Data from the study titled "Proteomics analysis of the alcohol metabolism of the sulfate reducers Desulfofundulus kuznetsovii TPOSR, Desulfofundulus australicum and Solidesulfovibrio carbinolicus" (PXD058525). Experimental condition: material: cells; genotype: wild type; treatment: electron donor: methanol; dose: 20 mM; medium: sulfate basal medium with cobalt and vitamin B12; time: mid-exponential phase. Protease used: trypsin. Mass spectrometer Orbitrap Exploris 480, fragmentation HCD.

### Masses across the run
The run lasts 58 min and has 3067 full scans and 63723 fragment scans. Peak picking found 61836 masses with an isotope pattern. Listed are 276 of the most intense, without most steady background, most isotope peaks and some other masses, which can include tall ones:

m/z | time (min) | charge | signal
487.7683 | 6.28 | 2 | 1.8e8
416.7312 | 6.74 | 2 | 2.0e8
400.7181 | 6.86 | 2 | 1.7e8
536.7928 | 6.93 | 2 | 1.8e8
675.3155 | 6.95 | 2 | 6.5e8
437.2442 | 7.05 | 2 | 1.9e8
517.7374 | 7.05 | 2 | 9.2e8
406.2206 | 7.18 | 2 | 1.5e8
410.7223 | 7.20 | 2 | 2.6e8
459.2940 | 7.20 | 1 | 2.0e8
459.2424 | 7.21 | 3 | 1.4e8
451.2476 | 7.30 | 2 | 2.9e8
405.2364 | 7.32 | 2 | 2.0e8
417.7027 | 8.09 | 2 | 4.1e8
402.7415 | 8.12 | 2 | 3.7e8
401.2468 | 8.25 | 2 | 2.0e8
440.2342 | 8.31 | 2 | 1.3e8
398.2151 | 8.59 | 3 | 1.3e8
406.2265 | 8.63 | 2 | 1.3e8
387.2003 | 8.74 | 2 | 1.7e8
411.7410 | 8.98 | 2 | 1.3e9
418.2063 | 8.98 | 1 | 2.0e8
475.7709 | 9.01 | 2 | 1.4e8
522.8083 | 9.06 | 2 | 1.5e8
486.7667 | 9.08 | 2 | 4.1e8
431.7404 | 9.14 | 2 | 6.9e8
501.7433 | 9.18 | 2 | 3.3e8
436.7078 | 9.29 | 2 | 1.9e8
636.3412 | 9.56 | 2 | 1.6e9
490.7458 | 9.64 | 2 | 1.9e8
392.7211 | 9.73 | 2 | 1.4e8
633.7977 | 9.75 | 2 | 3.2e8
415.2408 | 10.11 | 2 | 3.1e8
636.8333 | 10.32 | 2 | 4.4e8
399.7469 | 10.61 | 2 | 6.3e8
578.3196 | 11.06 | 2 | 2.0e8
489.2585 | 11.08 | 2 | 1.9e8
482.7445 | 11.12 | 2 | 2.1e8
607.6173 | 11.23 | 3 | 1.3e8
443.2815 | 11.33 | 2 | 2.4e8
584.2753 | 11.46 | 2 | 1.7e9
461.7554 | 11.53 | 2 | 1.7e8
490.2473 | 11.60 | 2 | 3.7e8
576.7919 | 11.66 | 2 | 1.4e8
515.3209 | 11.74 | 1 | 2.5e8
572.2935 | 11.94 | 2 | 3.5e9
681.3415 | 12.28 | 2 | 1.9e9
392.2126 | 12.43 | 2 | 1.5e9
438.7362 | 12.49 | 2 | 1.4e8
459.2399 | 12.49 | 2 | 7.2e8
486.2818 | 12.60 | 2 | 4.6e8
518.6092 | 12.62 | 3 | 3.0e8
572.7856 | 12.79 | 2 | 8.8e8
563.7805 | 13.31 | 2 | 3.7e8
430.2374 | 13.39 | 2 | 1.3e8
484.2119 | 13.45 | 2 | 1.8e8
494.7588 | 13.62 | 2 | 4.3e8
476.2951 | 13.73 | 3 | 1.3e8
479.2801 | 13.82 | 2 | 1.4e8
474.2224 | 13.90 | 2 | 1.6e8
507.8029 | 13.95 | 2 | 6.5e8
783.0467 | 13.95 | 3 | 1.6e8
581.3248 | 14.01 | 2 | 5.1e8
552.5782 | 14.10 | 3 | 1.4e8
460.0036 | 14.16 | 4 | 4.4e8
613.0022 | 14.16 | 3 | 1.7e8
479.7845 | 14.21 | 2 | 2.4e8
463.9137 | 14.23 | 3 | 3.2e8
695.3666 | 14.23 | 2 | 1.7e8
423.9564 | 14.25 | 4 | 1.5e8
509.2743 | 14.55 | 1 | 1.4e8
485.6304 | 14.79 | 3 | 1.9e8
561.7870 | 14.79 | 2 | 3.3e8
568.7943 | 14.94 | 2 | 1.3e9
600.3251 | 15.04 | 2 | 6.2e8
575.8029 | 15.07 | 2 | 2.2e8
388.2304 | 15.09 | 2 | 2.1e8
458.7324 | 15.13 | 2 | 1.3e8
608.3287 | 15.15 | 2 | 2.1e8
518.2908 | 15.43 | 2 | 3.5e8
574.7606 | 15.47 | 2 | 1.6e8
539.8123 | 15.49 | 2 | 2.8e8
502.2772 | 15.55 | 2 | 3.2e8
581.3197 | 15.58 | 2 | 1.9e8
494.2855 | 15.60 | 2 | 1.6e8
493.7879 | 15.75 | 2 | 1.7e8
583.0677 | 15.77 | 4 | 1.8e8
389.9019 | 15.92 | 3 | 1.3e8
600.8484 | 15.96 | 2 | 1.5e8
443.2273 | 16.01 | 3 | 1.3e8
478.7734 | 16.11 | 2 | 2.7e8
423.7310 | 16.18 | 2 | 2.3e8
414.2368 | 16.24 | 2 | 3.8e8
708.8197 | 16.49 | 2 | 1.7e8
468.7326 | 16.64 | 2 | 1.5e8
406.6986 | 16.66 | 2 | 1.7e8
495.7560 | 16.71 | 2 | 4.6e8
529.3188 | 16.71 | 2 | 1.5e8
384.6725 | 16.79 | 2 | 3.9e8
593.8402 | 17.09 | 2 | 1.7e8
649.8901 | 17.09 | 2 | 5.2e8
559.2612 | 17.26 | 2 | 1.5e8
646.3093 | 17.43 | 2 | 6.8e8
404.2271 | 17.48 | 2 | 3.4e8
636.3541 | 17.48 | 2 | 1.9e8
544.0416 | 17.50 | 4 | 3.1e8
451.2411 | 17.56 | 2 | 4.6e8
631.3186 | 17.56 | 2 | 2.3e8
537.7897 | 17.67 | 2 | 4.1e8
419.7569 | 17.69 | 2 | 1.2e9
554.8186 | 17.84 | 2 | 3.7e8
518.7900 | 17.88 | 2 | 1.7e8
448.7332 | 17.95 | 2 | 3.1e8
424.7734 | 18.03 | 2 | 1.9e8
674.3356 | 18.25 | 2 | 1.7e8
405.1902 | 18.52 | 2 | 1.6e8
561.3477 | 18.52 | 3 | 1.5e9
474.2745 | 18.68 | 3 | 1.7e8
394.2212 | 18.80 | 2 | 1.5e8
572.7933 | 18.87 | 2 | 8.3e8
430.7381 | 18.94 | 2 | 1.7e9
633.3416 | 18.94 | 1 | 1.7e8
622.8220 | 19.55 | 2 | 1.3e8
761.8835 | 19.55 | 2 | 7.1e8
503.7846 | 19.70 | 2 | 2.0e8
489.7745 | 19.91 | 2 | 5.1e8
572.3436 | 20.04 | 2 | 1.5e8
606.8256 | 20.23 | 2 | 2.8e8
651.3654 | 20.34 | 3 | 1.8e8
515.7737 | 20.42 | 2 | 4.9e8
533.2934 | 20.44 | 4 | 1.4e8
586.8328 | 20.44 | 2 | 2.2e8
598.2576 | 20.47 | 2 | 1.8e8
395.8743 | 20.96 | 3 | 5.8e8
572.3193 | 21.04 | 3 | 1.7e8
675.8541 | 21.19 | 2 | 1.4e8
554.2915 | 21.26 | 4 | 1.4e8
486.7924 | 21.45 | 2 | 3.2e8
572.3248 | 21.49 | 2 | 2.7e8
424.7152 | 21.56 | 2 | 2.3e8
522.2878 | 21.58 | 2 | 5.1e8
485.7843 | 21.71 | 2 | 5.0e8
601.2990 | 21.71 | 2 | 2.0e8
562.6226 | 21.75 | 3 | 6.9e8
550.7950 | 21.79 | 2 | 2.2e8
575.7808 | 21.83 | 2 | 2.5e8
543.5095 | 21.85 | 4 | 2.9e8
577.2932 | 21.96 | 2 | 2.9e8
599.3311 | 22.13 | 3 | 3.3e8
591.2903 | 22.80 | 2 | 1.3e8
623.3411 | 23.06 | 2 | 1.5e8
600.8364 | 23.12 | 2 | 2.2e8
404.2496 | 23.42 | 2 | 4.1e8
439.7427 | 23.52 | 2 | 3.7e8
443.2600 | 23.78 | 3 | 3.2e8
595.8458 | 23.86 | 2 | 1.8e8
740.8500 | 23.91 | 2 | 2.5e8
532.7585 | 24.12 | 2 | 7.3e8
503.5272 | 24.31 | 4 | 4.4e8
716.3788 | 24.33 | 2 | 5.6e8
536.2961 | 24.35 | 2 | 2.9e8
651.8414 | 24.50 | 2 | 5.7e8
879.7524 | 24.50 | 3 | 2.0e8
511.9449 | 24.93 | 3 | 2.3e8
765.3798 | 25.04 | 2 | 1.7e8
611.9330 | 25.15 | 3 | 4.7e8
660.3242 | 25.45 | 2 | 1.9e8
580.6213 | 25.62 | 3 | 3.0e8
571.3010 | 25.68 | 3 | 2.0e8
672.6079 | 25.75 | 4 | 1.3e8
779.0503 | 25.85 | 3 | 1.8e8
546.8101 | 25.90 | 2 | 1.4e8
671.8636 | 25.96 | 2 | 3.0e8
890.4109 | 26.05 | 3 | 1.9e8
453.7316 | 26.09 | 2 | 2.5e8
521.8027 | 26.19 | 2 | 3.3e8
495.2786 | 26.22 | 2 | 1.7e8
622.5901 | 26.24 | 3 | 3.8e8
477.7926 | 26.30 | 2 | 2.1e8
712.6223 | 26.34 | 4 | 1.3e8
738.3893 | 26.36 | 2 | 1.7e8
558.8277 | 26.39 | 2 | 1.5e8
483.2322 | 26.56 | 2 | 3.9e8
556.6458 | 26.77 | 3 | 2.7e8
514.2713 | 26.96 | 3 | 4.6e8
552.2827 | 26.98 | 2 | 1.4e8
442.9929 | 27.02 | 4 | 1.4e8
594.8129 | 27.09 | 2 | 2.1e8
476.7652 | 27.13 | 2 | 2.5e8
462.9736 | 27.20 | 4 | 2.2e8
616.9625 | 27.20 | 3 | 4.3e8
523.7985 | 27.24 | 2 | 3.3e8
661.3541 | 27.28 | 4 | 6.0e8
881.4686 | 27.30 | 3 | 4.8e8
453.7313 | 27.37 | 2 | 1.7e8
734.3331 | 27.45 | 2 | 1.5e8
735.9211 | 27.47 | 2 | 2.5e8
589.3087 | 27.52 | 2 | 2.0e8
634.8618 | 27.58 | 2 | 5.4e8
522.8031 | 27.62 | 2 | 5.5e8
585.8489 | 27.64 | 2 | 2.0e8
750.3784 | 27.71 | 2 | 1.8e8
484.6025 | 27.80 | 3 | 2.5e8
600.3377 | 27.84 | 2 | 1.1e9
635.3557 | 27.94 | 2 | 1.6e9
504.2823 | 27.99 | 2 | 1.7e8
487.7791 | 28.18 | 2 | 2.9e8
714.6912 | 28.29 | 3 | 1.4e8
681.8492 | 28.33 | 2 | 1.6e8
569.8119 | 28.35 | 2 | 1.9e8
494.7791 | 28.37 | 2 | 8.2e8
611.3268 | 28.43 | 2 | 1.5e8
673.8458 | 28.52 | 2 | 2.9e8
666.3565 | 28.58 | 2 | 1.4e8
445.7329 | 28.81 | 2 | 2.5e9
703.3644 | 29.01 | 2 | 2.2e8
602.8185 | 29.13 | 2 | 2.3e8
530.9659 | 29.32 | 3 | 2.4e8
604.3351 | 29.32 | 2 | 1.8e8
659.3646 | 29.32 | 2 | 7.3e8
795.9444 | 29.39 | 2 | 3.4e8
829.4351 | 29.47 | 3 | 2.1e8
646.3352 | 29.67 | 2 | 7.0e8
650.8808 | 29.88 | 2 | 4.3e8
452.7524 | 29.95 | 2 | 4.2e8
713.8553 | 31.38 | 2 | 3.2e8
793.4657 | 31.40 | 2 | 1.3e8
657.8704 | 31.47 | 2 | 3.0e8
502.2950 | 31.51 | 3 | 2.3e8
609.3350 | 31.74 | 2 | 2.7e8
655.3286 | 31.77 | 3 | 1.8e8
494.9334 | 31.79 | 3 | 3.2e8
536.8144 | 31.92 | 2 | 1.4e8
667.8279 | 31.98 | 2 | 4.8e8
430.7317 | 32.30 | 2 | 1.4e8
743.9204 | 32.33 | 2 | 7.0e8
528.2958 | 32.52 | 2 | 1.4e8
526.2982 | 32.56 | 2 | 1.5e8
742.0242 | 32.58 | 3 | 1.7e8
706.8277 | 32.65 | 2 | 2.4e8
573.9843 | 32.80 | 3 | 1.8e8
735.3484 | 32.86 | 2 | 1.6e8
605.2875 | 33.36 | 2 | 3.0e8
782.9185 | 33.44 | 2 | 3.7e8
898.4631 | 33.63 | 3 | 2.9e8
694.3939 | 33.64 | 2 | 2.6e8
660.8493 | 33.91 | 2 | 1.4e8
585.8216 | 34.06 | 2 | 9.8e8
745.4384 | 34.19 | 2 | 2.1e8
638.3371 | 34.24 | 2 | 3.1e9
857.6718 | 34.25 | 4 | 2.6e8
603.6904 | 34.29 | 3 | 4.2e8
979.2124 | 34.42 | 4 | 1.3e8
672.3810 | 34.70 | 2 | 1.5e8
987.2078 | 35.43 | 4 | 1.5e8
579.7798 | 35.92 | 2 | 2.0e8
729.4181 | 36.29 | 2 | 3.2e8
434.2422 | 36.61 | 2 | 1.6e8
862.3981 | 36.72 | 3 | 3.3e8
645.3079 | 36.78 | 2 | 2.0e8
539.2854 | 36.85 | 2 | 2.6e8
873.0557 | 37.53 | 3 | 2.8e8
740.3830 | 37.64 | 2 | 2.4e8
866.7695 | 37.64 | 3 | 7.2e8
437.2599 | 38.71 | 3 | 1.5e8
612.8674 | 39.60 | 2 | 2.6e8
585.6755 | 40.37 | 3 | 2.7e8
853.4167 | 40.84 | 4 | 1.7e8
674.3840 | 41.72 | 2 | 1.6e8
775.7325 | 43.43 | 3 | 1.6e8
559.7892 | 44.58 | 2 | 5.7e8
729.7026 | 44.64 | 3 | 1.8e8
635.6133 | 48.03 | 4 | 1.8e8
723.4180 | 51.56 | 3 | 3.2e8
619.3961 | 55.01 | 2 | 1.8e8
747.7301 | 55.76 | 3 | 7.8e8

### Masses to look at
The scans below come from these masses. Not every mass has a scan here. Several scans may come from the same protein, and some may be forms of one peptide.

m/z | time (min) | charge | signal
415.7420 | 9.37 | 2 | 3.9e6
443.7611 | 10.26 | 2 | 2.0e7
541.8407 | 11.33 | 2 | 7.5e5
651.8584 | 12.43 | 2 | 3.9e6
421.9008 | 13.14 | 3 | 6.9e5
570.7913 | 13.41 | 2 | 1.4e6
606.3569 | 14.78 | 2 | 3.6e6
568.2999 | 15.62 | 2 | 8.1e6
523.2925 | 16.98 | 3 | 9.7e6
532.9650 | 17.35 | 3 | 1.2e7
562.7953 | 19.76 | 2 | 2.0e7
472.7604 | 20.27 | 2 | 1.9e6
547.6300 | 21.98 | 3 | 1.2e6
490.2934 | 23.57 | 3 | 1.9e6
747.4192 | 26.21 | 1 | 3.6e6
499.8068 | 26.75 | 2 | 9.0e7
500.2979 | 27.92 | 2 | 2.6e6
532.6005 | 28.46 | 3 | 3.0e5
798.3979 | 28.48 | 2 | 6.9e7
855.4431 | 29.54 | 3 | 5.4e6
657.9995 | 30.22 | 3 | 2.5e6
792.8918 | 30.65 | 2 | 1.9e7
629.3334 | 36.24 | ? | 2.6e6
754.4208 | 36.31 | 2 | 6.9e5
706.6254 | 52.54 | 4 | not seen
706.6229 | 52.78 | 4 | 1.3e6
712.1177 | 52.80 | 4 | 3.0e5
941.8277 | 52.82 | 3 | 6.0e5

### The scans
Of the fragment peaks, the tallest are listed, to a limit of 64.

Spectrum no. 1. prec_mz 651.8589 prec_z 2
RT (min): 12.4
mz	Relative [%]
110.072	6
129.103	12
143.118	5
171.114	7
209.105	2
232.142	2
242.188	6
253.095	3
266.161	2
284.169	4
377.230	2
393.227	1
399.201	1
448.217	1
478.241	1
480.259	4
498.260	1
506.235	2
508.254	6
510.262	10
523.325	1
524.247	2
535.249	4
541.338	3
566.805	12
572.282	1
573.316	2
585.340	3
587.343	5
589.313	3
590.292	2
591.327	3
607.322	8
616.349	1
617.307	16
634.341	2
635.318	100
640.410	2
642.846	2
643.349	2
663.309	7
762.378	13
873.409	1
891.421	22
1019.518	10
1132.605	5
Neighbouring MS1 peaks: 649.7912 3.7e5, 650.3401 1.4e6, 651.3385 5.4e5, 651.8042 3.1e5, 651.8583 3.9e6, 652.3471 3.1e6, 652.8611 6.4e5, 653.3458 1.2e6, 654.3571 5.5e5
Ion assignments: 232.142 is y2, 448.217 is y4, 535.249 is y5, 663.309 is y6, 762.378 is y7, 891.421 is y8, 1019.518 is y9, 510.262 is y9++, 1132.605 is y10, 566.805 is y10++, 171.114 is b2, 541.338 is b5, 640.410 is b6, 873.409 is y8-H2O, 523.325 is b5-H2O, 143.118 is a2, 642.846 is precursor-H2O++, 643.349 is precursor-NH3++
Candidates: {"AVLKEVQSSEGR": "99%"}
Protein: Chaperone protein ClpB (clpB, A0A4P6HKD8, Solidesulfovibrio carbinolicus)

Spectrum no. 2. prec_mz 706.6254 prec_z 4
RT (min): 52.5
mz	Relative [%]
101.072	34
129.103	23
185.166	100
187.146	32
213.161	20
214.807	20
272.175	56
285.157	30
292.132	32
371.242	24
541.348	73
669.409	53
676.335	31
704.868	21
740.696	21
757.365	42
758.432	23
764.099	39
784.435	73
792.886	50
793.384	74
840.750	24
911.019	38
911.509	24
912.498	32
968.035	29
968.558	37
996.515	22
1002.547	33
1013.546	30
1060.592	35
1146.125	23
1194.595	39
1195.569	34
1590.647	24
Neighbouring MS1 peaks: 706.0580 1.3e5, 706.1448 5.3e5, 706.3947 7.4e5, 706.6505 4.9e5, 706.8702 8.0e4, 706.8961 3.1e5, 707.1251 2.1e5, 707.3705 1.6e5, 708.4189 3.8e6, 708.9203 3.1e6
Ion assignments: 272.175 is y2, 371.242 is y3, 541.348 is y5, 669.409 is y6, 784.435 is y7, 912.498 is y8, 1013.546 is y9, 757.365 is b13++, 792.886 is b14++, 996.515 is y9-NH3, 101.072 is Q immonium, 793.384 is b14++ 13C
Candidates: {"MGQQQVDAEHLLYALLTQDQGLVPR": "90%"}
Protein: Chaperone protein ClpB (clpB, A0A4P6HKD8, Solidesulfovibrio carbinolicus)

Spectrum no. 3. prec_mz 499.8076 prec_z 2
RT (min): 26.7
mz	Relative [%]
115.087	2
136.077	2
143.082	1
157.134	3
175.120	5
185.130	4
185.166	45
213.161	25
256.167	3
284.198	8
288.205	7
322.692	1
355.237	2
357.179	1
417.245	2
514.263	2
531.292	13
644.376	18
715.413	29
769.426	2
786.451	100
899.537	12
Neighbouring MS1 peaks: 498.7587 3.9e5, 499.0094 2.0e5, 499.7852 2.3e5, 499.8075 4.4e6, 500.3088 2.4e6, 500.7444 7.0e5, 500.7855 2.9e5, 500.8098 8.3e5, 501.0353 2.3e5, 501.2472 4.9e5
Ion assignments: 175.120 is y1, 288.205 is y2, 417.245 is y3, 531.292 is y4, 644.376 is y5, 322.692 is y5++, 715.413 is y6, 786.451 is y7, 899.537 is y8, 213.161 is b2, 284.198 is b3, 355.237 is b4, 514.263 is y4-NH3, 769.426 is y7-NH3, 185.166 is a2, 115.087 is internal AA-CO, 143.082 is internal AA, 157.134 is internal LA-CO, 185.130 is internal LA, 256.167 is internal LAA, 357.179 is internal LNE
Candidates: {"VLAALNEIR": "99%"}
Protein: Chaperone protein ClpB (clpB, A0A4P6HKD8, Solidesulfovibrio carbinolicus)

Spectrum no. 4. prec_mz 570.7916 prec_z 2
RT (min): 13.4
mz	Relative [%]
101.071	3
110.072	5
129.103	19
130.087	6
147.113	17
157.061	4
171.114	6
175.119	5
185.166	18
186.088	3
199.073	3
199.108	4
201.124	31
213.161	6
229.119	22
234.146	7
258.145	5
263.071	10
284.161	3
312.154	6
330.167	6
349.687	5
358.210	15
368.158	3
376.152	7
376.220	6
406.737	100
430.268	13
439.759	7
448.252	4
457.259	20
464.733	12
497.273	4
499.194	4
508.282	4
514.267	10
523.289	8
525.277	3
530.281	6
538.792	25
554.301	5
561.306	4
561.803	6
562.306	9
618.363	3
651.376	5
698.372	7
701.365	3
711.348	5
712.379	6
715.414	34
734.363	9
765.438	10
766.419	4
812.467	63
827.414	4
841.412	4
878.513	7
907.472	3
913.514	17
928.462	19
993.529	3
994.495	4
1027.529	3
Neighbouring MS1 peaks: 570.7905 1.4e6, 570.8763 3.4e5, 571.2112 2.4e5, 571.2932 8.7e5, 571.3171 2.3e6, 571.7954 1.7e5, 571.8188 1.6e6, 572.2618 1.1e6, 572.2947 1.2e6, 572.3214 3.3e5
Ion assignments: 147.113 is y1, 376.220 is y3, 523.289 is y4, 651.376 is y5, 765.438 is y6, 878.513 is y7, 439.759 is y7++, 993.529 is y8, 497.273 is y8++, 263.071 is b2, 376.152 is b3, 129.103 is y1-H2O, 130.087 is y1-NH3, 258.145 is y2-NH3, 358.210 is y3-H2O, 199.073 is b2-CH4SO, 312.154 is b3-CH4SO, 701.365 is b6-CH4SO, 538.792 is precursor-CH4SO++, 101.071 is Q immonium
Candidates: {"M[+15.9949]DLNKFTQK": "99%"}
Protein: Chaperone protein ClpB (clpB, A0A4P6HKD8, Solidesulfovibrio carbinolicus)
Likely also present: IVTEHMPVSK (2+, m/z 570.82): 213.161 is b2, 234.146 is y2, 430.268 is y4, 561.306 is y5, 711.348 is b6, 827.414 is y7, 907.472 is b8, 928.462 is y8, 1027.529 is y9

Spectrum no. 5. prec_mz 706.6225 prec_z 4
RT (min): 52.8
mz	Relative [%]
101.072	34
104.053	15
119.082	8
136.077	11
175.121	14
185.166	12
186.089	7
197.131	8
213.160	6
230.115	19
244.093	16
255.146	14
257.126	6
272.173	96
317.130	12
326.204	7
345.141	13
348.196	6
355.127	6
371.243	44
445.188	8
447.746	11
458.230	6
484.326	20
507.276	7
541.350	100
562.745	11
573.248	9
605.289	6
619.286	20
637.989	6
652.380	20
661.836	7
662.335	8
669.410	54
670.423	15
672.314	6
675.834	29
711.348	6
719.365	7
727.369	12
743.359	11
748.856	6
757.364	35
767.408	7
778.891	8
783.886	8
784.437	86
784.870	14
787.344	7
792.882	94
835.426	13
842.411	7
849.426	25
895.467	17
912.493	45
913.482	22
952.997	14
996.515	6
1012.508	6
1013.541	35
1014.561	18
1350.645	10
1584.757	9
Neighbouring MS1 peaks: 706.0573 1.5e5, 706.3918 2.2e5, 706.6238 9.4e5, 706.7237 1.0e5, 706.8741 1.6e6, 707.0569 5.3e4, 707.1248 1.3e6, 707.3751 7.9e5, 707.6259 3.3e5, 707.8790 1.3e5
Same precursor as scan 2 and at about the same time. The peaks in common include scan 2's b14++, y2, y3, y5, y6, y7, y8 and y9.
Ion assignments: 175.121 is y1, 272.173 is y2, 371.243 is y3, 484.326 is y4, 541.350 is y5, 669.410 is y6, 784.437 is y7, 912.493 is y8, 1013.541 is y9, 507.276 is y9++, 317.130 is b3, 445.188 is b4, 573.248 is b5, 672.314 is b6, 787.344 is b7, 562.745 is b10++, 619.286 is b11++, 1350.645 is b12, 675.834 is b12++, 757.364 is b13++, 1584.757 is b14, 792.882 is b14++, 849.426 is b15++, 255.146 is y2-NH3, 652.380 is y6-NH3, 767.408 is y7-NH3, 895.467 is y8-NH3, 447.746 is y8-H2O++, 996.515 is y9-NH3, 748.856 is b13-NH3++, 783.886 is b14-H2O++, 185.166 is internal LV-CO, 186.089 is internal GQ, 197.131 is internal VP, 213.160 is internal LV, 230.115 is internal TQ, 244.093 is internal QD, 257.126 is internal QQ, 345.141 is internal TQD, 348.196 is internal LYA, 458.230 is internal LTQD, 101.072 is Q immonium, 104.053 is M immonium, 136.077 is Y immonium
Candidates: {"MGQQQVDAEHLLYALLTQDQGLVPR": "99%"}
Protein: Chaperone protein ClpB (clpB, A0A4P6HKD8, Solidesulfovibrio carbinolicus)

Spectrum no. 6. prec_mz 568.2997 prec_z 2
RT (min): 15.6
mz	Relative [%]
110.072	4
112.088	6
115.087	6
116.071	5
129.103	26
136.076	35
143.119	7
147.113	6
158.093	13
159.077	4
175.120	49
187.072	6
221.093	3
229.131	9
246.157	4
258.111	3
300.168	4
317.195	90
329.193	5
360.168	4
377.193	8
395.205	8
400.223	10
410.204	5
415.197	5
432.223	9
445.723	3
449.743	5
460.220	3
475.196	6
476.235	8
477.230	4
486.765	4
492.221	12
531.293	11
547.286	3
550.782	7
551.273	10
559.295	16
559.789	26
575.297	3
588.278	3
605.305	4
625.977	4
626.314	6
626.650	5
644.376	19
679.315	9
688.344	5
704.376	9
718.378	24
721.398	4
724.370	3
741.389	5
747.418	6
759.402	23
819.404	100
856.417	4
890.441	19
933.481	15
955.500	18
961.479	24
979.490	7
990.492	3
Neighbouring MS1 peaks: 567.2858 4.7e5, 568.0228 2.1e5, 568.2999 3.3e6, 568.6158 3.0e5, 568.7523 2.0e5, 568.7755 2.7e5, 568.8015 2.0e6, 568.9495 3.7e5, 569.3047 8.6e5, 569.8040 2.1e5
Ion assignments: 175.120 is y1, 246.157 is y2, 317.195 is y3, 432.223 is y4, 531.293 is y5, 644.376 is y6, 759.402 is y7, 486.765 is y9++, 221.093 is b2, 377.193 is b3, 492.221 is b4, 605.305 is b5, 704.376 is b6, 819.404 is b7, 410.204 is b7++, 890.441 is b8, 445.723 is b8++, 961.479 is b9, 158.093 is y1-NH3, 229.131 is y2-NH3, 300.168 is y3-NH3, 415.197 is y4-NH3, 741.389 is y7-H2O, 449.743 is y8-NH3++, 955.500 is y9-NH3, 360.168 is b3-NH3, 475.196 is b4-NH3, 588.278 is b5-NH3, 933.481 is a9, 559.295 is precursor-H2O++, 559.789 is precursor-NH3++, 159.077 is internal DA-CO, 187.072 is internal DA, 258.111 is internal DAA, 112.088 is R-NH3 immonium, 136.076 is Y immonium
Candidates: {"YGRDLVDAAR": "99%"}
Protein: Chaperone protein ClpB (clpB, A0A4P6HKD8, Solidesulfovibrio carbinolicus)

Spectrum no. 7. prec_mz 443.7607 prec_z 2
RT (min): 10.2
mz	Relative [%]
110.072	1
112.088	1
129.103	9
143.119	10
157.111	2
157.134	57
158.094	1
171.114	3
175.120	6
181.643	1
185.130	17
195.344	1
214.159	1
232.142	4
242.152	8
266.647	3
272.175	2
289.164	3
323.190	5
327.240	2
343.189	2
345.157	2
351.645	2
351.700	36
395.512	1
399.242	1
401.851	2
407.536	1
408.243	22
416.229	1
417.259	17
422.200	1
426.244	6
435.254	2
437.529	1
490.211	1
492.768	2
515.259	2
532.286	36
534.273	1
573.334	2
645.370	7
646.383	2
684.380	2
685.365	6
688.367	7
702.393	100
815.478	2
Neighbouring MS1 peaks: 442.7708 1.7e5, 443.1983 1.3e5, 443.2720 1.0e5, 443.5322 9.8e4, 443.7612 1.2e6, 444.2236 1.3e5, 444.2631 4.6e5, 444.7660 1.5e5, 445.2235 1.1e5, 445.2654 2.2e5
Ion assignments: 175.120 is y1, 289.164 is y2, 417.259 is y3, 532.286 is y4, 266.647 is y4++, 645.370 is y5, 323.190 is y5++, 702.393 is y6, 351.700 is y6++, 815.478 is y7, 408.243 is y7++, 185.130 is b2, 242.152 is b3, 157.111 is y1-H2O, 158.094 is y1-NH3, 515.259 is y4-NH3, 684.380 is y6-H2O, 685.365 is y6-NH3, 343.189 is y6-NH3++, 157.134 is a2, 214.159 is a3, 143.119 is internal LG-CO, 171.114 is internal LG, 112.088 is R-NH3 immonium
Candidates: {"ALGIDKNR": "99%"}
Protein: Chaperone protein ClpB (clpB, A0A4P6HKD8, Solidesulfovibrio carbinolicus)

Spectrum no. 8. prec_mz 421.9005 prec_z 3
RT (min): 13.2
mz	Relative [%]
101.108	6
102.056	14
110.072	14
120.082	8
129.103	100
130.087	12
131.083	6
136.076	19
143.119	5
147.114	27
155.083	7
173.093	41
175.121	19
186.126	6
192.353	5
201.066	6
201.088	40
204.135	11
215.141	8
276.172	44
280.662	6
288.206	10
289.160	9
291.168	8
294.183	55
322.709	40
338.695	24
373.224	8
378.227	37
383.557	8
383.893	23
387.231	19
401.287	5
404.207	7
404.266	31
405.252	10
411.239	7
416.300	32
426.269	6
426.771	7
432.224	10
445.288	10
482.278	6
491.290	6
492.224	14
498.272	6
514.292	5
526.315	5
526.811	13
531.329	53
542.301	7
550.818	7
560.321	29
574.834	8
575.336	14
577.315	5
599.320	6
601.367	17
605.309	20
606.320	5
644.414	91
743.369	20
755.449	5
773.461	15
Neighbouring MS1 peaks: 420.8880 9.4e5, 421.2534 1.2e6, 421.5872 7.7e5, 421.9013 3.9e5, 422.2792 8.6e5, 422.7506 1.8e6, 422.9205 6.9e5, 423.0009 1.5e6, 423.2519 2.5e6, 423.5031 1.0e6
Relative to scan 6, this peptide measures about 128.09 Da heavier. Recurring here: that scan's b4 and b5. Moved by the same mass, divided by the ion's charge: scan 6's y3 to 445.288 (y4 here), y4 to 560.321 (y5 here), y9++ to 550.818 (y10++ here).
Ion assignments: 147.114 is y1, 445.288 is y4, 560.321 is y5, 280.662 is y5++, 550.818 is y10++, 492.224 is b4, 605.309 is b5, 129.103 is y1-H2O, 130.087 is y1-NH3, 542.301 is y5-H2O, 755.449 is y7-NH3, 378.227 is y7-NH3++, 577.315 is a5, 101.108 is K immonium, 136.076 is Y immonium
Candidates: {"YGRDLVDAARK": "99%"}
Protein: Chaperone protein ClpB (clpB, A0A4P6HKD8, Solidesulfovibrio carbinolicus)

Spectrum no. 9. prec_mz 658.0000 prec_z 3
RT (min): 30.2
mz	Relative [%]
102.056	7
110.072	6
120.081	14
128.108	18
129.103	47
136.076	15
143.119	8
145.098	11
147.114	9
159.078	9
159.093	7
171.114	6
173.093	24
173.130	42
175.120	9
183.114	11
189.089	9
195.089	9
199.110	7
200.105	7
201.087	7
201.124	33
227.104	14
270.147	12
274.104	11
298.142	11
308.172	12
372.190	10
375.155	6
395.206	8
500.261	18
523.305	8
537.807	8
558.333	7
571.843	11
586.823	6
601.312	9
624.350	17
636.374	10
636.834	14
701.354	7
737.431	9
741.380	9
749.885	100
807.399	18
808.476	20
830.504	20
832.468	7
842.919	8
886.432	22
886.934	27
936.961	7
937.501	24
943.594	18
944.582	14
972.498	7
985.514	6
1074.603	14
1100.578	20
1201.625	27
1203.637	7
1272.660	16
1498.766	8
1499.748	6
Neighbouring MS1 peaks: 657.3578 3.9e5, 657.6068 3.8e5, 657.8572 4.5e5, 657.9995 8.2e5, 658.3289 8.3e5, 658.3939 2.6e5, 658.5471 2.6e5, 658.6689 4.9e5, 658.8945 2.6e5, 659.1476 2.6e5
Ion assignments: 175.120 is y1, 395.206 is y3, 523.305 is y4, 624.350 is y5, 737.431 is y6, 808.476 is y7, 937.501 is y8, 1100.578 is y9, 1201.625 is y10, 601.312 is y10++, 1272.660 is y11, 636.834 is y11++, 701.354 is y12++, 1498.766 is y13, 749.885 is y13++, 807.399 is y14++, 842.919 is y15++, 886.432 is y16++, 936.961 is y17++, 201.124 is b2, 741.380 is y13-NH3++, 183.114 is b2-H2O, 270.147 is b3-H2O, 173.130 is a2, 145.098 is internal AT-CO, 159.078 is internal SA, 173.093 is internal AT, 189.089 is internal TS, 199.110 is internal PE-CO, 201.087 is internal EA, 227.104 is internal PE, 274.104 is internal SAD, 298.142 is internal PEA, 375.155 is internal TSAD, 102.056 is E immonium, 136.076 is Y immonium, 886.934 is y16++ 13C
Candidates: {"VTSADPEATYEALTKYGR": "99%"}
Protein: Chaperone protein ClpB (clpB, A0A4P6HKD8, Solidesulfovibrio carbinolicus)

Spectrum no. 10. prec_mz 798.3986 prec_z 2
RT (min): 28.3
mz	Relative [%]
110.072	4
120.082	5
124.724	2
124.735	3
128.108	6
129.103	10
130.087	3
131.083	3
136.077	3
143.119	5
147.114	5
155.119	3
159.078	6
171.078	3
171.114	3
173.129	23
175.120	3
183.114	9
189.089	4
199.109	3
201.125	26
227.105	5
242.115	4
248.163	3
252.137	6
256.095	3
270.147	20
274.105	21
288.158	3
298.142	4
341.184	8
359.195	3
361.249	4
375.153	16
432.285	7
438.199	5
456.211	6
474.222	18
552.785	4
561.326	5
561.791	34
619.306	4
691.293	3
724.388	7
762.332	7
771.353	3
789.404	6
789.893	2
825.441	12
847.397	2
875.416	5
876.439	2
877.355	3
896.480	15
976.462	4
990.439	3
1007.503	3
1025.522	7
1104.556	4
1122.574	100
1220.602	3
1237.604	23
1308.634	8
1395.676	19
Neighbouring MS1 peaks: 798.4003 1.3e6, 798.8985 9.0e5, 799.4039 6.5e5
Compared with scan 9, the neutral mass is about 376.20 Da lighter. Recurring here: that scan's b2. Shifted by that mass: scan 9's y4 to 147.114 (y1 here), y7 to 432.285 (y4 here), y9 to 724.388 (y6 here), y10 to 825.441 (y7 here), y11 to 896.480 (y8 here).
Ion assignments: 147.114 is y1, 248.163 is y2, 361.249 is y3, 432.285 is y4, 561.326 is y5, 724.388 is y6, 825.441 is y7, 896.480 is y8, 1025.522 is y9, 1122.574 is y10, 561.791 is y10++, 1237.604 is y11, 619.306 is y11++, 1308.634 is y12, 1395.676 is y13, 201.125 is b2, 288.158 is b3, 359.195 is b4, 474.222 is b5, 771.353 is b8, 129.103 is y1-H2O, 130.087 is y1-NH3, 1007.503 is y9-H2O, 1104.556 is y10-H2O, 552.785 is y10-H2O++, 183.114 is b2-H2O, 270.147 is b3-H2O, 341.184 is b4-H2O, 456.211 is b5-H2O, 173.129 is a2, 789.893 is precursor-NH3++, 131.083 is internal SA-CO, 159.078 is internal SA, 171.078 is internal TS-H2O, 189.089 is internal TS, 199.109 is internal PE-CO, 227.105 is internal PE, 256.095 is internal SAD-H2O, 274.105 is internal SAD, 298.142 is internal PEA, 375.153 is internal TSAD, 136.077 is Y immonium
Candidates: {"VTSADPEATYEALTK": "99%"}
Protein: Chaperone protein ClpB (clpB, A0A4P6HKD8, Solidesulfovibrio carbinolicus)

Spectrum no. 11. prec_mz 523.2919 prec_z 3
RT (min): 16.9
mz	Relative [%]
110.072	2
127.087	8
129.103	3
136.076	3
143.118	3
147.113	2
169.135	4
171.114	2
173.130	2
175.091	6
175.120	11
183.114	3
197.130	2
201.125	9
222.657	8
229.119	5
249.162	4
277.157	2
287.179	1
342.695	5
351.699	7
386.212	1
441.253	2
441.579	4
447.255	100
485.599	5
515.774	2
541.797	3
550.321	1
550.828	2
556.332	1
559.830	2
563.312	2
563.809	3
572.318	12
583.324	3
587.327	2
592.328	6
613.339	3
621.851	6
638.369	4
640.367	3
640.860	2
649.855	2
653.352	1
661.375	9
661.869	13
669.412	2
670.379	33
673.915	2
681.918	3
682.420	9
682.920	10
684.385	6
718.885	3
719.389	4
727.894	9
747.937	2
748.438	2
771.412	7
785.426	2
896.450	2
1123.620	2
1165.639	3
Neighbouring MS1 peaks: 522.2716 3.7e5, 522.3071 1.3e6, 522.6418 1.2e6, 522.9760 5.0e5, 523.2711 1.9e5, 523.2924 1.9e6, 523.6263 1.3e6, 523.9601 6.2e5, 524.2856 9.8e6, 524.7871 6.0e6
Ion assignments: 175.120 is y1, 222.657 is y3++, 287.179 is y4++, 351.699 is y5++, 515.774 is y8++, 572.318 is y9++, 621.851 is y10++, 670.379 is y11++, 447.255 is y11+++, 727.894 is y12++, 485.599 is y12+++, 229.119 is b2, 684.385 is y5-H2O, 342.695 is y5-H2O++, 563.312 is y9-H2O++, 563.809 is y9-NH3++, 613.339 is y10-NH3++, 661.375 is y11-H2O++, 661.869 is y11-NH3++, 718.885 is y12-H2O++, 201.125 is a2, 638.369 is internal PVIGRD, 719.389 is y12-H2O++ 13C
Candidates: {"IDPVIGRDEEIRR": "99%"}
Protein: Chaperone protein ClpB (clpB, A0A4P6HKD8, Solidesulfovibrio carbinolicus)

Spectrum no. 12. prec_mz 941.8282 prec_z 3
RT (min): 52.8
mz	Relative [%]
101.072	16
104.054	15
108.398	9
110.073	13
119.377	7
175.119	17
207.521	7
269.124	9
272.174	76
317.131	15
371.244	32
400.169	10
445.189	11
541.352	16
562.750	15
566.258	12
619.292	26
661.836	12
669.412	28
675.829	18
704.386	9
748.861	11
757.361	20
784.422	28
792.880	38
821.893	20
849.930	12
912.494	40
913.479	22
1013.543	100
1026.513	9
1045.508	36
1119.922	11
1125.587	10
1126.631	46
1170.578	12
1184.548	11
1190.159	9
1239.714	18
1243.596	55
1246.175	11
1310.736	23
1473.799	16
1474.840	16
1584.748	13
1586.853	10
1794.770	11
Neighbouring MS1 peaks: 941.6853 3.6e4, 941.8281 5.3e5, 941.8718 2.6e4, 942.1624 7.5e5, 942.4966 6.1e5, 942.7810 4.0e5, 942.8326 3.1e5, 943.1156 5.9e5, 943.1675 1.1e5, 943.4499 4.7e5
The same neutral mass as scan 5, at another charge and at about the same time. The peaks in common include scan 5's y1, y2, y3, y5, y6, y7, y8 and y9.
Ion assignments: 175.119 is y1, 272.174 is y2, 371.244 is y3, 541.352 is y5, 669.412 is y6, 784.422 is y7, 912.494 is y8, 1013.543 is y9, 1126.631 is y10, 1239.714 is y11, 1310.736 is y12, 1473.799 is y13, 1190.159 is y21++, 317.131 is b3, 445.189 is b4, 562.750 is b10++, 619.292 is b11++, 675.829 is b12++, 757.361 is b13++, 1584.748 is b14, 792.880 is b14++, 1170.578 is b21++, 748.861 is b13-NH3++, 101.072 is Q immonium, 104.054 is M immonium, 110.073 is H immonium
Candidates: {"MGQQQVDAEHLLYALLTQDQGLVPR": "99%"}
Protein: Chaperone protein ClpB (clpB, A0A4P6HKD8, Solidesulfovibrio carbinolicus)

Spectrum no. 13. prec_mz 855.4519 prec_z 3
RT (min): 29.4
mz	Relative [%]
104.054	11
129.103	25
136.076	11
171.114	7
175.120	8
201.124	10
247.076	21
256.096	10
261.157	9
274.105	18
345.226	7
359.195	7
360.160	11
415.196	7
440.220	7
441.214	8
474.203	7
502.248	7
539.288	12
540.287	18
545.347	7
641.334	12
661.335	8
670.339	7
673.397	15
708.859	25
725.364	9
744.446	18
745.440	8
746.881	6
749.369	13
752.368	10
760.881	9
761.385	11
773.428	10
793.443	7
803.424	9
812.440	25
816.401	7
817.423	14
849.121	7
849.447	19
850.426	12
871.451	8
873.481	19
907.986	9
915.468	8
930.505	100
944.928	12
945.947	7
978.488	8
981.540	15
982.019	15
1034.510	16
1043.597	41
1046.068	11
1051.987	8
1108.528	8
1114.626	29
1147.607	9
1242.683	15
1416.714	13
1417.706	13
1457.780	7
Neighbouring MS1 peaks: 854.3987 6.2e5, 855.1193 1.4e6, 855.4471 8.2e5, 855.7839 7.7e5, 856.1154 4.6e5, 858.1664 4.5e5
Ion assignments: 175.120 is y1, 345.226 is y3, 545.347 is y5, 673.397 is y6, 744.446 is y7, 873.481 is y8, 930.505 is y9, 1043.597 is y10, 1114.626 is y11, 1242.683 is y12, 1457.780 is y14, 793.443 is y15++, 907.986 is y17++, 981.540 is y18++, 247.076 is b2, 360.160 is b3, 474.203 is b4, 749.369 is b6, 850.426 is b7, 978.488 is b8, 661.335 is b11++, 725.364 is b12++, 760.881 is b13++, 817.423 is b14++, 752.368 is b13-NH3++, 849.121 is precursor-H2O+++, 849.447 is precursor-NH3+++, 171.114 is internal IG, 201.124 is internal TV, 415.196 is internal SQQA, 104.054 is M immonium, 761.385 is b13++ 13C
Candidates: {"MDLNKFTQKSQQAIGEAQTVAVR as its M+1 isotope": "99%"}
Protein: Chaperone protein ClpB (clpB, A0A4P6HKD8, Solidesulfovibrio carbinolicus)

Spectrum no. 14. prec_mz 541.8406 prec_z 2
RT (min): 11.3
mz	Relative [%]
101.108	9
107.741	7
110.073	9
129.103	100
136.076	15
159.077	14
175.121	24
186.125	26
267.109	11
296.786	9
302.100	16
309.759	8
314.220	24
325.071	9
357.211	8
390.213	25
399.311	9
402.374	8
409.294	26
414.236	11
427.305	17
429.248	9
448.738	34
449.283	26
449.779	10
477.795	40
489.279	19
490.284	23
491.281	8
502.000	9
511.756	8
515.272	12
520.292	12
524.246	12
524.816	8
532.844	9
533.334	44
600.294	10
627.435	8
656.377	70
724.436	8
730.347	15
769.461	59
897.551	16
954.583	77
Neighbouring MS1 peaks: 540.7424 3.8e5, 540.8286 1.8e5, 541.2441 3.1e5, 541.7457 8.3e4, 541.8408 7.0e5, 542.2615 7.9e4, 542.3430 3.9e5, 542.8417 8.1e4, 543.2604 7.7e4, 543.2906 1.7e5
Ion assignments: 175.121 is y1, 656.377 is y6, 769.461 is y7, 897.551 is y8, 449.283 is y8++, 954.583 is y9, 477.795 is y9++, 186.125 is b2, 314.220 is b3, 427.305 is b4, 409.294 is b4-H2O, 101.108 is a1, 399.311 is a4, 533.334 is precursor-NH3++, 414.236 is internal GKID
Candidates: {"KGKIDPVIGR": "98%"}
Protein: Chaperone protein ClpB (clpB, A0A4P6HKD8, Solidesulfovibrio carbinolicus)

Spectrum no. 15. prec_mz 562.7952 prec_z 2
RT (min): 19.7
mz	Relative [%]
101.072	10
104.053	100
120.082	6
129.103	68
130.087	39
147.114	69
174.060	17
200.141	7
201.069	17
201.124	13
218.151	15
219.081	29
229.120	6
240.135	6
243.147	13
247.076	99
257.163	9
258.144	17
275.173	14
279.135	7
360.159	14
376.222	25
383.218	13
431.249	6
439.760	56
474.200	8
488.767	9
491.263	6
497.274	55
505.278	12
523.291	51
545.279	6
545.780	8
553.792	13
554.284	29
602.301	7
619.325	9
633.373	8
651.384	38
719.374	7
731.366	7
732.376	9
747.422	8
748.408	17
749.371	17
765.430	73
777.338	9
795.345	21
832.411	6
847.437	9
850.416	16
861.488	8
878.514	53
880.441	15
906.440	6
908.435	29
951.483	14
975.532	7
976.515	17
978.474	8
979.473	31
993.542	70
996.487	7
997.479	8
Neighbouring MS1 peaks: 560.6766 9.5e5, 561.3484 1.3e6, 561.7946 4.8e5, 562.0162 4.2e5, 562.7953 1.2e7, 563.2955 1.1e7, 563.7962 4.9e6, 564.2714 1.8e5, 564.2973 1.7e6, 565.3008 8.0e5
Relative to scan 4, the neutral mass is about 15.99 Da lighter. Shared peaks include that scan's y3, y4, y5, y6, y7, y7++, y8 and y8++. Moved by the same mass: that scan's b2 to 247.076, b3 to 360.159.
Ion assignments: 147.114 is y1, 275.173 is y2, 376.222 is y3, 523.291 is y4, 651.384 is y5, 765.430 is y6, 383.218 is y6++, 878.514 is y7, 439.760 is y7++, 993.542 is y8, 497.274 is y8++, 247.076 is b2, 360.159 is b3, 474.200 is b4, 602.301 is b5, 749.371 is b6, 850.416 is b7, 978.474 is b8, 129.103 is y1-H2O, 130.087 is y1-NH3, 257.163 is y2-H2O, 258.144 is y2-NH3, 505.278 is y4-H2O, 633.373 is y5-H2O, 747.422 is y6-H2O, 748.408 is y6-NH3, 861.488 is y7-NH3, 431.249 is y7-NH3++, 975.532 is y8-H2O, 976.515 is y8-NH3, 488.767 is y8-NH3++, 731.366 is b6-H2O, 832.411 is b7-H2O, 219.081 is a2, 553.792 is precursor-H2O++, 554.284 is precursor-NH3++, 201.124 is internal DL-CO, 229.120 is internal DL, 243.147 is internal NK, 491.263 is internal NKFT, 101.072 is Q immonium, 104.053 is M immonium, 120.082 is F immonium
Candidates: {"MDLNKFTQK": "99%"}
Protein: Chaperone protein ClpB (clpB, A0A4P6HKD8, Solidesulfovibrio carbinolicus)

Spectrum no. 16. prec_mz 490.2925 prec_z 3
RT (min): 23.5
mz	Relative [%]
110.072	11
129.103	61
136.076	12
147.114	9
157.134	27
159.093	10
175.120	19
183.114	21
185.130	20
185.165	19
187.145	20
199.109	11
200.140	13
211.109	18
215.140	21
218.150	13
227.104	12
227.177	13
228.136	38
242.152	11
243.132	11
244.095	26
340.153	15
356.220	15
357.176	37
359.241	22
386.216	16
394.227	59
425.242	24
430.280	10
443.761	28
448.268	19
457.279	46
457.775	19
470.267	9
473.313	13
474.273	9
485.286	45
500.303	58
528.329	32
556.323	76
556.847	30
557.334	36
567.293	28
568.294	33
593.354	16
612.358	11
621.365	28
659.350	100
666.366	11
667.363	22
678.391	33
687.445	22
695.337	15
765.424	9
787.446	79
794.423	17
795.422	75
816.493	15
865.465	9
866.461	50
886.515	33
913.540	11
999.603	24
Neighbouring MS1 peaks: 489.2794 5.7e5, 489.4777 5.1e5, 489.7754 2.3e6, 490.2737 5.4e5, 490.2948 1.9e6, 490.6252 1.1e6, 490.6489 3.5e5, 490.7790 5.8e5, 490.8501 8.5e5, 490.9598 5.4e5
Ion assignments: 175.120 is y1, 359.241 is y3, 474.273 is y4, 659.350 is y6, 787.446 is y7, 394.227 is y7++, 886.515 is y8, 443.761 is y8++, 999.603 is y9, 500.303 is y9++, 556.847 is y10++, 621.365 is y11++, 678.391 is y12++, 228.136 is b2, 357.176 is b3, 470.267 is b4, 612.358 is b11++, 211.109 is b2-NH3, 340.153 is b3-NH3, 200.140 is a2, 356.220 is internal EIL
Candidates: {"LNEILVKGQDLAR": "99%"}
Protein: Chaperone protein ClpB (clpB, A0A4P6HKD8, Solidesulfovibrio carbinolicus)
Likely also present: IAGAVGFSTR (2+, m/z 489.77): 185.130 is b2, 242.152 is b3, 567.293 is y5, 666.366 is y6, 794.423 is y8

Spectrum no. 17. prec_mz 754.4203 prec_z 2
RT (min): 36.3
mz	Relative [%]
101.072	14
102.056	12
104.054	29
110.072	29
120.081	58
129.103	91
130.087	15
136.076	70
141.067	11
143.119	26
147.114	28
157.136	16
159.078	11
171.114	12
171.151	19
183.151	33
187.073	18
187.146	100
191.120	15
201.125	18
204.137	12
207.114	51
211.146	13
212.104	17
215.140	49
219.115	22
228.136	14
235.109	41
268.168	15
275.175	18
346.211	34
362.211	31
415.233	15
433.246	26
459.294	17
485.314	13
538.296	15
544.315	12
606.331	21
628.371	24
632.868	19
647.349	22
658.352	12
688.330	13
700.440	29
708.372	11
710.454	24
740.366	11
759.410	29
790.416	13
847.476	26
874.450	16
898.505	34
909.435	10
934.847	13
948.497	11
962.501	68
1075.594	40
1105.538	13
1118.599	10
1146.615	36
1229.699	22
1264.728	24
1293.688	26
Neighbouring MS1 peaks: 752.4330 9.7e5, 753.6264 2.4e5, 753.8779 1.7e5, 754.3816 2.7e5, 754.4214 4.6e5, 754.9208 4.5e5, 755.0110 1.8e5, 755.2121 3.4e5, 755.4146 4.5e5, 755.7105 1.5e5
Ion assignments: 147.114 is y1, 275.175 is y3, 346.211 is y4, 459.294 is y5, 700.440 is y8, 847.476 is y9, 962.501 is y10, 1075.594 is y11, 538.296 is y11++, 1146.615 is y12, 1293.688 is y13, 647.349 is y13++, 215.140 is b2, 362.211 is b3, 433.246 is b4, 129.103 is y1-H2O, 130.087 is y1-NH3, 201.125 is y2-NH3, 898.505 is y10-CH4SO, 1229.699 is y13-CH4SO, 415.233 is b4-H2O, 187.146 is a2, 191.120 is internal FA-CO, 219.115 is internal FA, 104.054 is M immonium, 120.081 is F immonium
Candidates: {"TIFALDM[+15.9949]GALIAGAK": "99%"}
Protein: Chaperone protein ClpB (clpB, A0A4P6HKD8, Solidesulfovibrio carbinolicus)

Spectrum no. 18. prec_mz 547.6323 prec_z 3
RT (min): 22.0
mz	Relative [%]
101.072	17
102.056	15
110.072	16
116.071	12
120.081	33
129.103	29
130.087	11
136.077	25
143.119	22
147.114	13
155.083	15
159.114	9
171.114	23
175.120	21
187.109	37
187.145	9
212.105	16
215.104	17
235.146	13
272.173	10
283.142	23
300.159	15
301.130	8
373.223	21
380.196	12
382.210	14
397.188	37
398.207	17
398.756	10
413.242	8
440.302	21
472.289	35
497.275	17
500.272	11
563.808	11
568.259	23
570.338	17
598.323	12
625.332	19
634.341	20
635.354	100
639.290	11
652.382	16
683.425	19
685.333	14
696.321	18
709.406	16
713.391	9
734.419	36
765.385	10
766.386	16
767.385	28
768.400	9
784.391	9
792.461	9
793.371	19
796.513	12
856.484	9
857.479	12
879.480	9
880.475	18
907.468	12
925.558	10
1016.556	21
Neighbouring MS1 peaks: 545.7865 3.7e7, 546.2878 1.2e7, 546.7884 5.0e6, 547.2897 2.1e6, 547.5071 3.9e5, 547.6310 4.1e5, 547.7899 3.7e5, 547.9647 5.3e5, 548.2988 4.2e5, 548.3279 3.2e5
Ion assignments: 175.120 is y1, 272.173 is y2, 373.223 is y3, 472.289 is y4, 635.354 is y5, 734.419 is y6, 1016.556 is y9, 187.109 is b2, 398.207 is b5, 497.275 is b6, 625.332 is b7, 907.468 is b10, 500.272 is y9-NH3++, 563.808 is y10-H2O++, 380.196 is b5-H2O, 159.114 is a2, 212.105 is internal GPG, 283.142 is internal QPG, 382.210 is internal PGVQ, 101.072 is Q immonium, 136.077 is Y immonium
Candidates: {"VSGPGVQPGQVYVTPR": "99%"}
Protein: Chaperone protein ClpB (clpB, A0A4P6HKD8, Solidesulfovibrio carbinolicus)

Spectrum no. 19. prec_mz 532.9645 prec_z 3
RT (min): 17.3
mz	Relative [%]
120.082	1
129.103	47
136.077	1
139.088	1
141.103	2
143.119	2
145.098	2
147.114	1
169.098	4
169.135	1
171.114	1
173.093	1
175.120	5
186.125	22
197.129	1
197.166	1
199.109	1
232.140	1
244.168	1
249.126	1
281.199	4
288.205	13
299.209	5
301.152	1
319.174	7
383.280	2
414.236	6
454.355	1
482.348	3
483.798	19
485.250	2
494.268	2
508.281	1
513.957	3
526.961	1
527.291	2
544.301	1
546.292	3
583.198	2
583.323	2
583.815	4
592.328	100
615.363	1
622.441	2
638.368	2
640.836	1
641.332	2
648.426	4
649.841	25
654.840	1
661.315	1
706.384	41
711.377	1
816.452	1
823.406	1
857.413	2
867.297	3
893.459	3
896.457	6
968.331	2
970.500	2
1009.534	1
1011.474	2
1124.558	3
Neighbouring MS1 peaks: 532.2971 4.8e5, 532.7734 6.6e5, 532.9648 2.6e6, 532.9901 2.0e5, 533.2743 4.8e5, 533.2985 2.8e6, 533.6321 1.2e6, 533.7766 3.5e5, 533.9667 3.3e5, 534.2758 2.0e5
Ion assignments: 175.120 is y1, 288.205 is y2, 546.292 is y4, 661.315 is y5, 494.268 is y8++, 592.328 is y10++, 649.841 is y11++, 706.384 is y12++, 513.957 is y13+++, 186.125 is b2, 299.209 is b3, 414.236 is b4, 857.413 is y7-NH3, 970.500 is y8-NH3, 583.323 is y10-H2O++, 583.815 is y10-NH3++, 640.836 is y11-H2O++, 641.332 is y11-NH3++, 169.098 is b2-NH3, 281.199 is b3-H2O, 141.103 is b3-H2O++, 199.109 is b4-NH3++, 526.961 is precursor-H2O+++, 527.291 is precursor-NH3+++, 143.119 is internal IG-CO, 169.135 is internal PV-CO, 171.114 is internal IG, 197.129 is internal PV, 638.368 is internal PVIGRD
Candidates: {"GKIDPVIGRDEEIR": "99%"}
Protein: Chaperone protein ClpB (clpB, A0A4P6HKD8, Solidesulfovibrio carbinolicus)

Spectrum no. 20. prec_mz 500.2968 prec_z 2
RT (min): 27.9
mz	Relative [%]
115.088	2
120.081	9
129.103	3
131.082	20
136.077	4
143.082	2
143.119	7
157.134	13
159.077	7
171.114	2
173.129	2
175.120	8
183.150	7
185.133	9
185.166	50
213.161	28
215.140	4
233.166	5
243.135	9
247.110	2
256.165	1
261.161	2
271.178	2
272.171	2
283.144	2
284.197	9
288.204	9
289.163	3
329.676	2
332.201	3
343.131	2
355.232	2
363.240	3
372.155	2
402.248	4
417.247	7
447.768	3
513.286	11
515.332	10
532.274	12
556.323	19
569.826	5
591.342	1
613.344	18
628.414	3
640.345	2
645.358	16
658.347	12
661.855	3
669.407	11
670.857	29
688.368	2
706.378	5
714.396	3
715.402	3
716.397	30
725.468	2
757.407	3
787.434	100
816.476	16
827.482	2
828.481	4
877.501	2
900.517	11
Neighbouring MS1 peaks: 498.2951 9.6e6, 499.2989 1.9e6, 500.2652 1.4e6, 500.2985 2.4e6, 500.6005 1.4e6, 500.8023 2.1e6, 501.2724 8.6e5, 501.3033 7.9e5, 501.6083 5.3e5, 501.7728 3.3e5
Compared with scan 3, the neutral mass is about 0.98 Da heavier. Recurring here: that scan's b2, b3, b4, y1, y2 and y3. Moved by the same mass: that scan's y4 to 532.274, y5 to 645.358, y6 to 716.397, y7 to 787.434, y8 to 900.517.
Ion assignments: 175.120 is y1, 288.204 is y2, 417.247 is y3, 532.274 is y4, 645.358 is y5, 716.397 is y6, 787.434 is y7, 900.517 is y8, 213.161 is b2, 284.197 is b3, 355.232 is b4, 271.178 is y2-NH3, 185.166 is a2, 115.088 is internal AA-CO, 143.082 is internal AA, 215.140 is internal EI-CO, 243.135 is internal EI, 256.165 is internal LAA
Candidates: {"VLAALN[+0.9840]EIR": "99%"}
Protein: Chaperone protein ClpB (clpB, A0A4P6HKD8, Solidesulfovibrio carbinolicus)

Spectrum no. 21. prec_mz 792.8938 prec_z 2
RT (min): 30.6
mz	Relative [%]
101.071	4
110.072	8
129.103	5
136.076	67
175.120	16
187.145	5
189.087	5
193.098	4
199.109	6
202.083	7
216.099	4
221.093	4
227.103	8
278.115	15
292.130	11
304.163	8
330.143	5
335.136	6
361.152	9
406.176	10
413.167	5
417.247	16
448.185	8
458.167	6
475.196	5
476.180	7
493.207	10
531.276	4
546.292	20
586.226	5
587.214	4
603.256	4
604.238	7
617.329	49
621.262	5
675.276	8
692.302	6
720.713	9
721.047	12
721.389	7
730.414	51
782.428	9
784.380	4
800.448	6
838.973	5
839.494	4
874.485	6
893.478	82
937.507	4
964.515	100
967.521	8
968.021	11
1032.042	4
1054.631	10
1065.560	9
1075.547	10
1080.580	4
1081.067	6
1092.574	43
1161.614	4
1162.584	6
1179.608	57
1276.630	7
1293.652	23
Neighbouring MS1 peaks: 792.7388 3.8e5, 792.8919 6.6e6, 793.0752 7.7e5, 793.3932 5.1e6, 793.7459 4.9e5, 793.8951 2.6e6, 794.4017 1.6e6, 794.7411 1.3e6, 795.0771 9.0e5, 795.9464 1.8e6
Ion assignments: 175.120 is y1, 304.163 is y2, 417.247 is y3, 546.292 is y4, 617.329 is y5, 730.414 is y6, 893.478 is y7, 964.515 is y8, 1092.574 is y9, 1179.608 is y10, 1293.652 is y11, 292.130 is b3, 406.176 is b4, 493.207 is b5, 621.262 is b6, 692.302 is b7, 1075.547 is y9-NH3, 1162.584 is y10-NH3, 1276.630 is y11-NH3, 475.196 is b5-H2O, 476.180 is b5-NH3, 603.256 is b6-H2O, 604.238 is b6-NH3, 675.276 is b7-NH3, 101.071 is a2, 784.380 is precursor-NH3++, 193.098 is internal GY-CO, 202.083 is internal NS, 216.099 is internal SQ, 221.093 is internal GY, 278.115 is internal YN, 330.143 is internal NSQ, 335.136 is internal GYN, 136.076 is Y immonium
Candidates: {"AGYNSQAYLAELER": "99%"}
Protein: Chaperone protein ClpB (clpB, A0A4P6HKD8, Solidesulfovibrio carbinolicus)

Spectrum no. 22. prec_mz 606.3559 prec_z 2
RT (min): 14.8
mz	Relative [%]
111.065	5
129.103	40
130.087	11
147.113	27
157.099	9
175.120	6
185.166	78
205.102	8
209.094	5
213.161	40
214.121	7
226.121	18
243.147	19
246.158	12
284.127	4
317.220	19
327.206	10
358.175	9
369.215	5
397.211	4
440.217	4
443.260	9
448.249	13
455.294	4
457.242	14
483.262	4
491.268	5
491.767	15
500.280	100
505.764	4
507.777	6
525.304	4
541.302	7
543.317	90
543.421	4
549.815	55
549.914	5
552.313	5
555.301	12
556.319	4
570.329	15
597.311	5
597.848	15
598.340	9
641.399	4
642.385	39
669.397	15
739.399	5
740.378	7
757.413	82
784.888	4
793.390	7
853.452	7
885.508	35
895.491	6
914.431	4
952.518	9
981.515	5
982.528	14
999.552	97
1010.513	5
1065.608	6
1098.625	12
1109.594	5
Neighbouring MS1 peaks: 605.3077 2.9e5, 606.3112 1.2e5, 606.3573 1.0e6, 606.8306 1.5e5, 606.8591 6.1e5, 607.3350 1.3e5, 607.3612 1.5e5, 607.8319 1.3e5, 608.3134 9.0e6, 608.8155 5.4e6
Ion assignments: 147.113 is y1, 317.220 is y3, 543.317 is y5, 642.385 is y6, 757.413 is y7, 885.508 is y8, 443.260 is y8++, 999.552 is y9, 500.280 is y9++, 1098.625 is y10, 549.815 is y10++, 213.161 is b2, 327.206 is b3, 570.329 is b5, 669.397 is b6, 895.491 is b8, 448.249 is b8++, 952.518 is b9, 1065.608 is b10, 129.103 is y1-H2O, 130.087 is y1-NH3, 525.304 is y5-H2O, 739.399 is y7-H2O, 740.378 is y7-NH3, 982.528 is y9-NH3, 491.767 is y9-NH3++, 541.302 is y10-NH3++, 552.313 is b5-H2O, 185.166 is a2, 641.399 is a6, 597.848 is precursor-NH3++, 214.121 is internal VN, 243.147 is internal NK, 284.127 is internal PEG, 358.175 is internal NKD, 397.211 is internal PEGL, 457.242 is internal VNKD
Candidates: {"IVNKDVPEGLK": "99%"}
Protein: Chaperone protein ClpB (clpB, A0A4P6HKD8, Solidesulfovibrio carbinolicus)

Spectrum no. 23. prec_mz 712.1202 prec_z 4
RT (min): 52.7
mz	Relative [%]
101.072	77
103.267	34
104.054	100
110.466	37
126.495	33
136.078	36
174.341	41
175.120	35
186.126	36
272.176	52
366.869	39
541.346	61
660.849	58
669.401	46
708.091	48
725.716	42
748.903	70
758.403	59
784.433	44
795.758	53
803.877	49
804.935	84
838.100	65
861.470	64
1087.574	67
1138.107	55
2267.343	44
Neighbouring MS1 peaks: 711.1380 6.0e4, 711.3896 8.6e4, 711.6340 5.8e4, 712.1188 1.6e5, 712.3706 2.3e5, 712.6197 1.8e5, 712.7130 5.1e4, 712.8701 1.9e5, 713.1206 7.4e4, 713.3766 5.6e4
Ion assignments: nothing assigned
Candidates: not identified

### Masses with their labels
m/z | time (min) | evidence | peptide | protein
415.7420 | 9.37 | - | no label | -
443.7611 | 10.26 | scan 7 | ALGIDKNR | clpB
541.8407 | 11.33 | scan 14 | KGKIDPVIGR | clpB
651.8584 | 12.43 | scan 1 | AVLKEVQSSEGR | clpB
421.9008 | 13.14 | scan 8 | YGRDLVDAARK | clpB
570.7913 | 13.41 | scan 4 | M[+15.9949]DLNKFTQK | clpB
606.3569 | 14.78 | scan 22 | IVNKDVPEGLK | clpB
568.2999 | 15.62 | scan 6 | YGRDLVDAAR | clpB
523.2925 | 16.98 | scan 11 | IDPVIGRDEEIRR | clpB
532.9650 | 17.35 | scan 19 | GKIDPVIGRDEEIR | clpB
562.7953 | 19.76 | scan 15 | MDLNKFTQK | clpB
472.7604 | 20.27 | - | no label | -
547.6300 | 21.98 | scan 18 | VSGPGVQPGQVYVTPR | clpB
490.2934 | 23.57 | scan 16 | LNEILVKGQDLAR | clpB
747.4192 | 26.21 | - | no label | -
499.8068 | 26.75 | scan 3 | VLAALNEIR | clpB
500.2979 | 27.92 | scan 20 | VLAALN[+0.9840]EIR | clpB
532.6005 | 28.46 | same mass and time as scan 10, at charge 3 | VTSADPEATYEALTK | clpB
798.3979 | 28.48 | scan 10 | VTSADPEATYEALTK | clpB
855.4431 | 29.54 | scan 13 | MDLNKFTQKSQQAIGEAQTVAVR as its M+1 isotope | clpB
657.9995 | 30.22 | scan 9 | VTSADPEATYEALTKYGR | clpB
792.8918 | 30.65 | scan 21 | AGYNSQAYLAELER | clpB
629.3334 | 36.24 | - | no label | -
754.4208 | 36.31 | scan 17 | TIFALDM[+15.9949]GALIAGAK | clpB
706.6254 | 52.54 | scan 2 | MGQQQVDAEHLLYALLTQDQGLVPR | clpB
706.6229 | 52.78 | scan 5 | MGQQQVDAEHLLYALLTQDQGLVPR | clpB
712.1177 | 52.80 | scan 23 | no label | -
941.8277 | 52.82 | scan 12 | MGQQQVDAEHLLYALLTQDQGLVPR | clpB

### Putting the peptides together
- Scans 1, 2, 3, 4, 5, 6, 7, 8, 9, 10, 11, 12, 13, 14, 15, 16, 17, 18, 19, 20, 21 and 22: 18 peptides of Chaperone protein ClpB (clpB, A0A4P6HKD8, Solidesulfovibrio carbinolicus). These scans cover residues 1-48, 53-66, 74-102, 133-149, 154-194, 228-238, 241-255 and 266-277 of its 866 residues.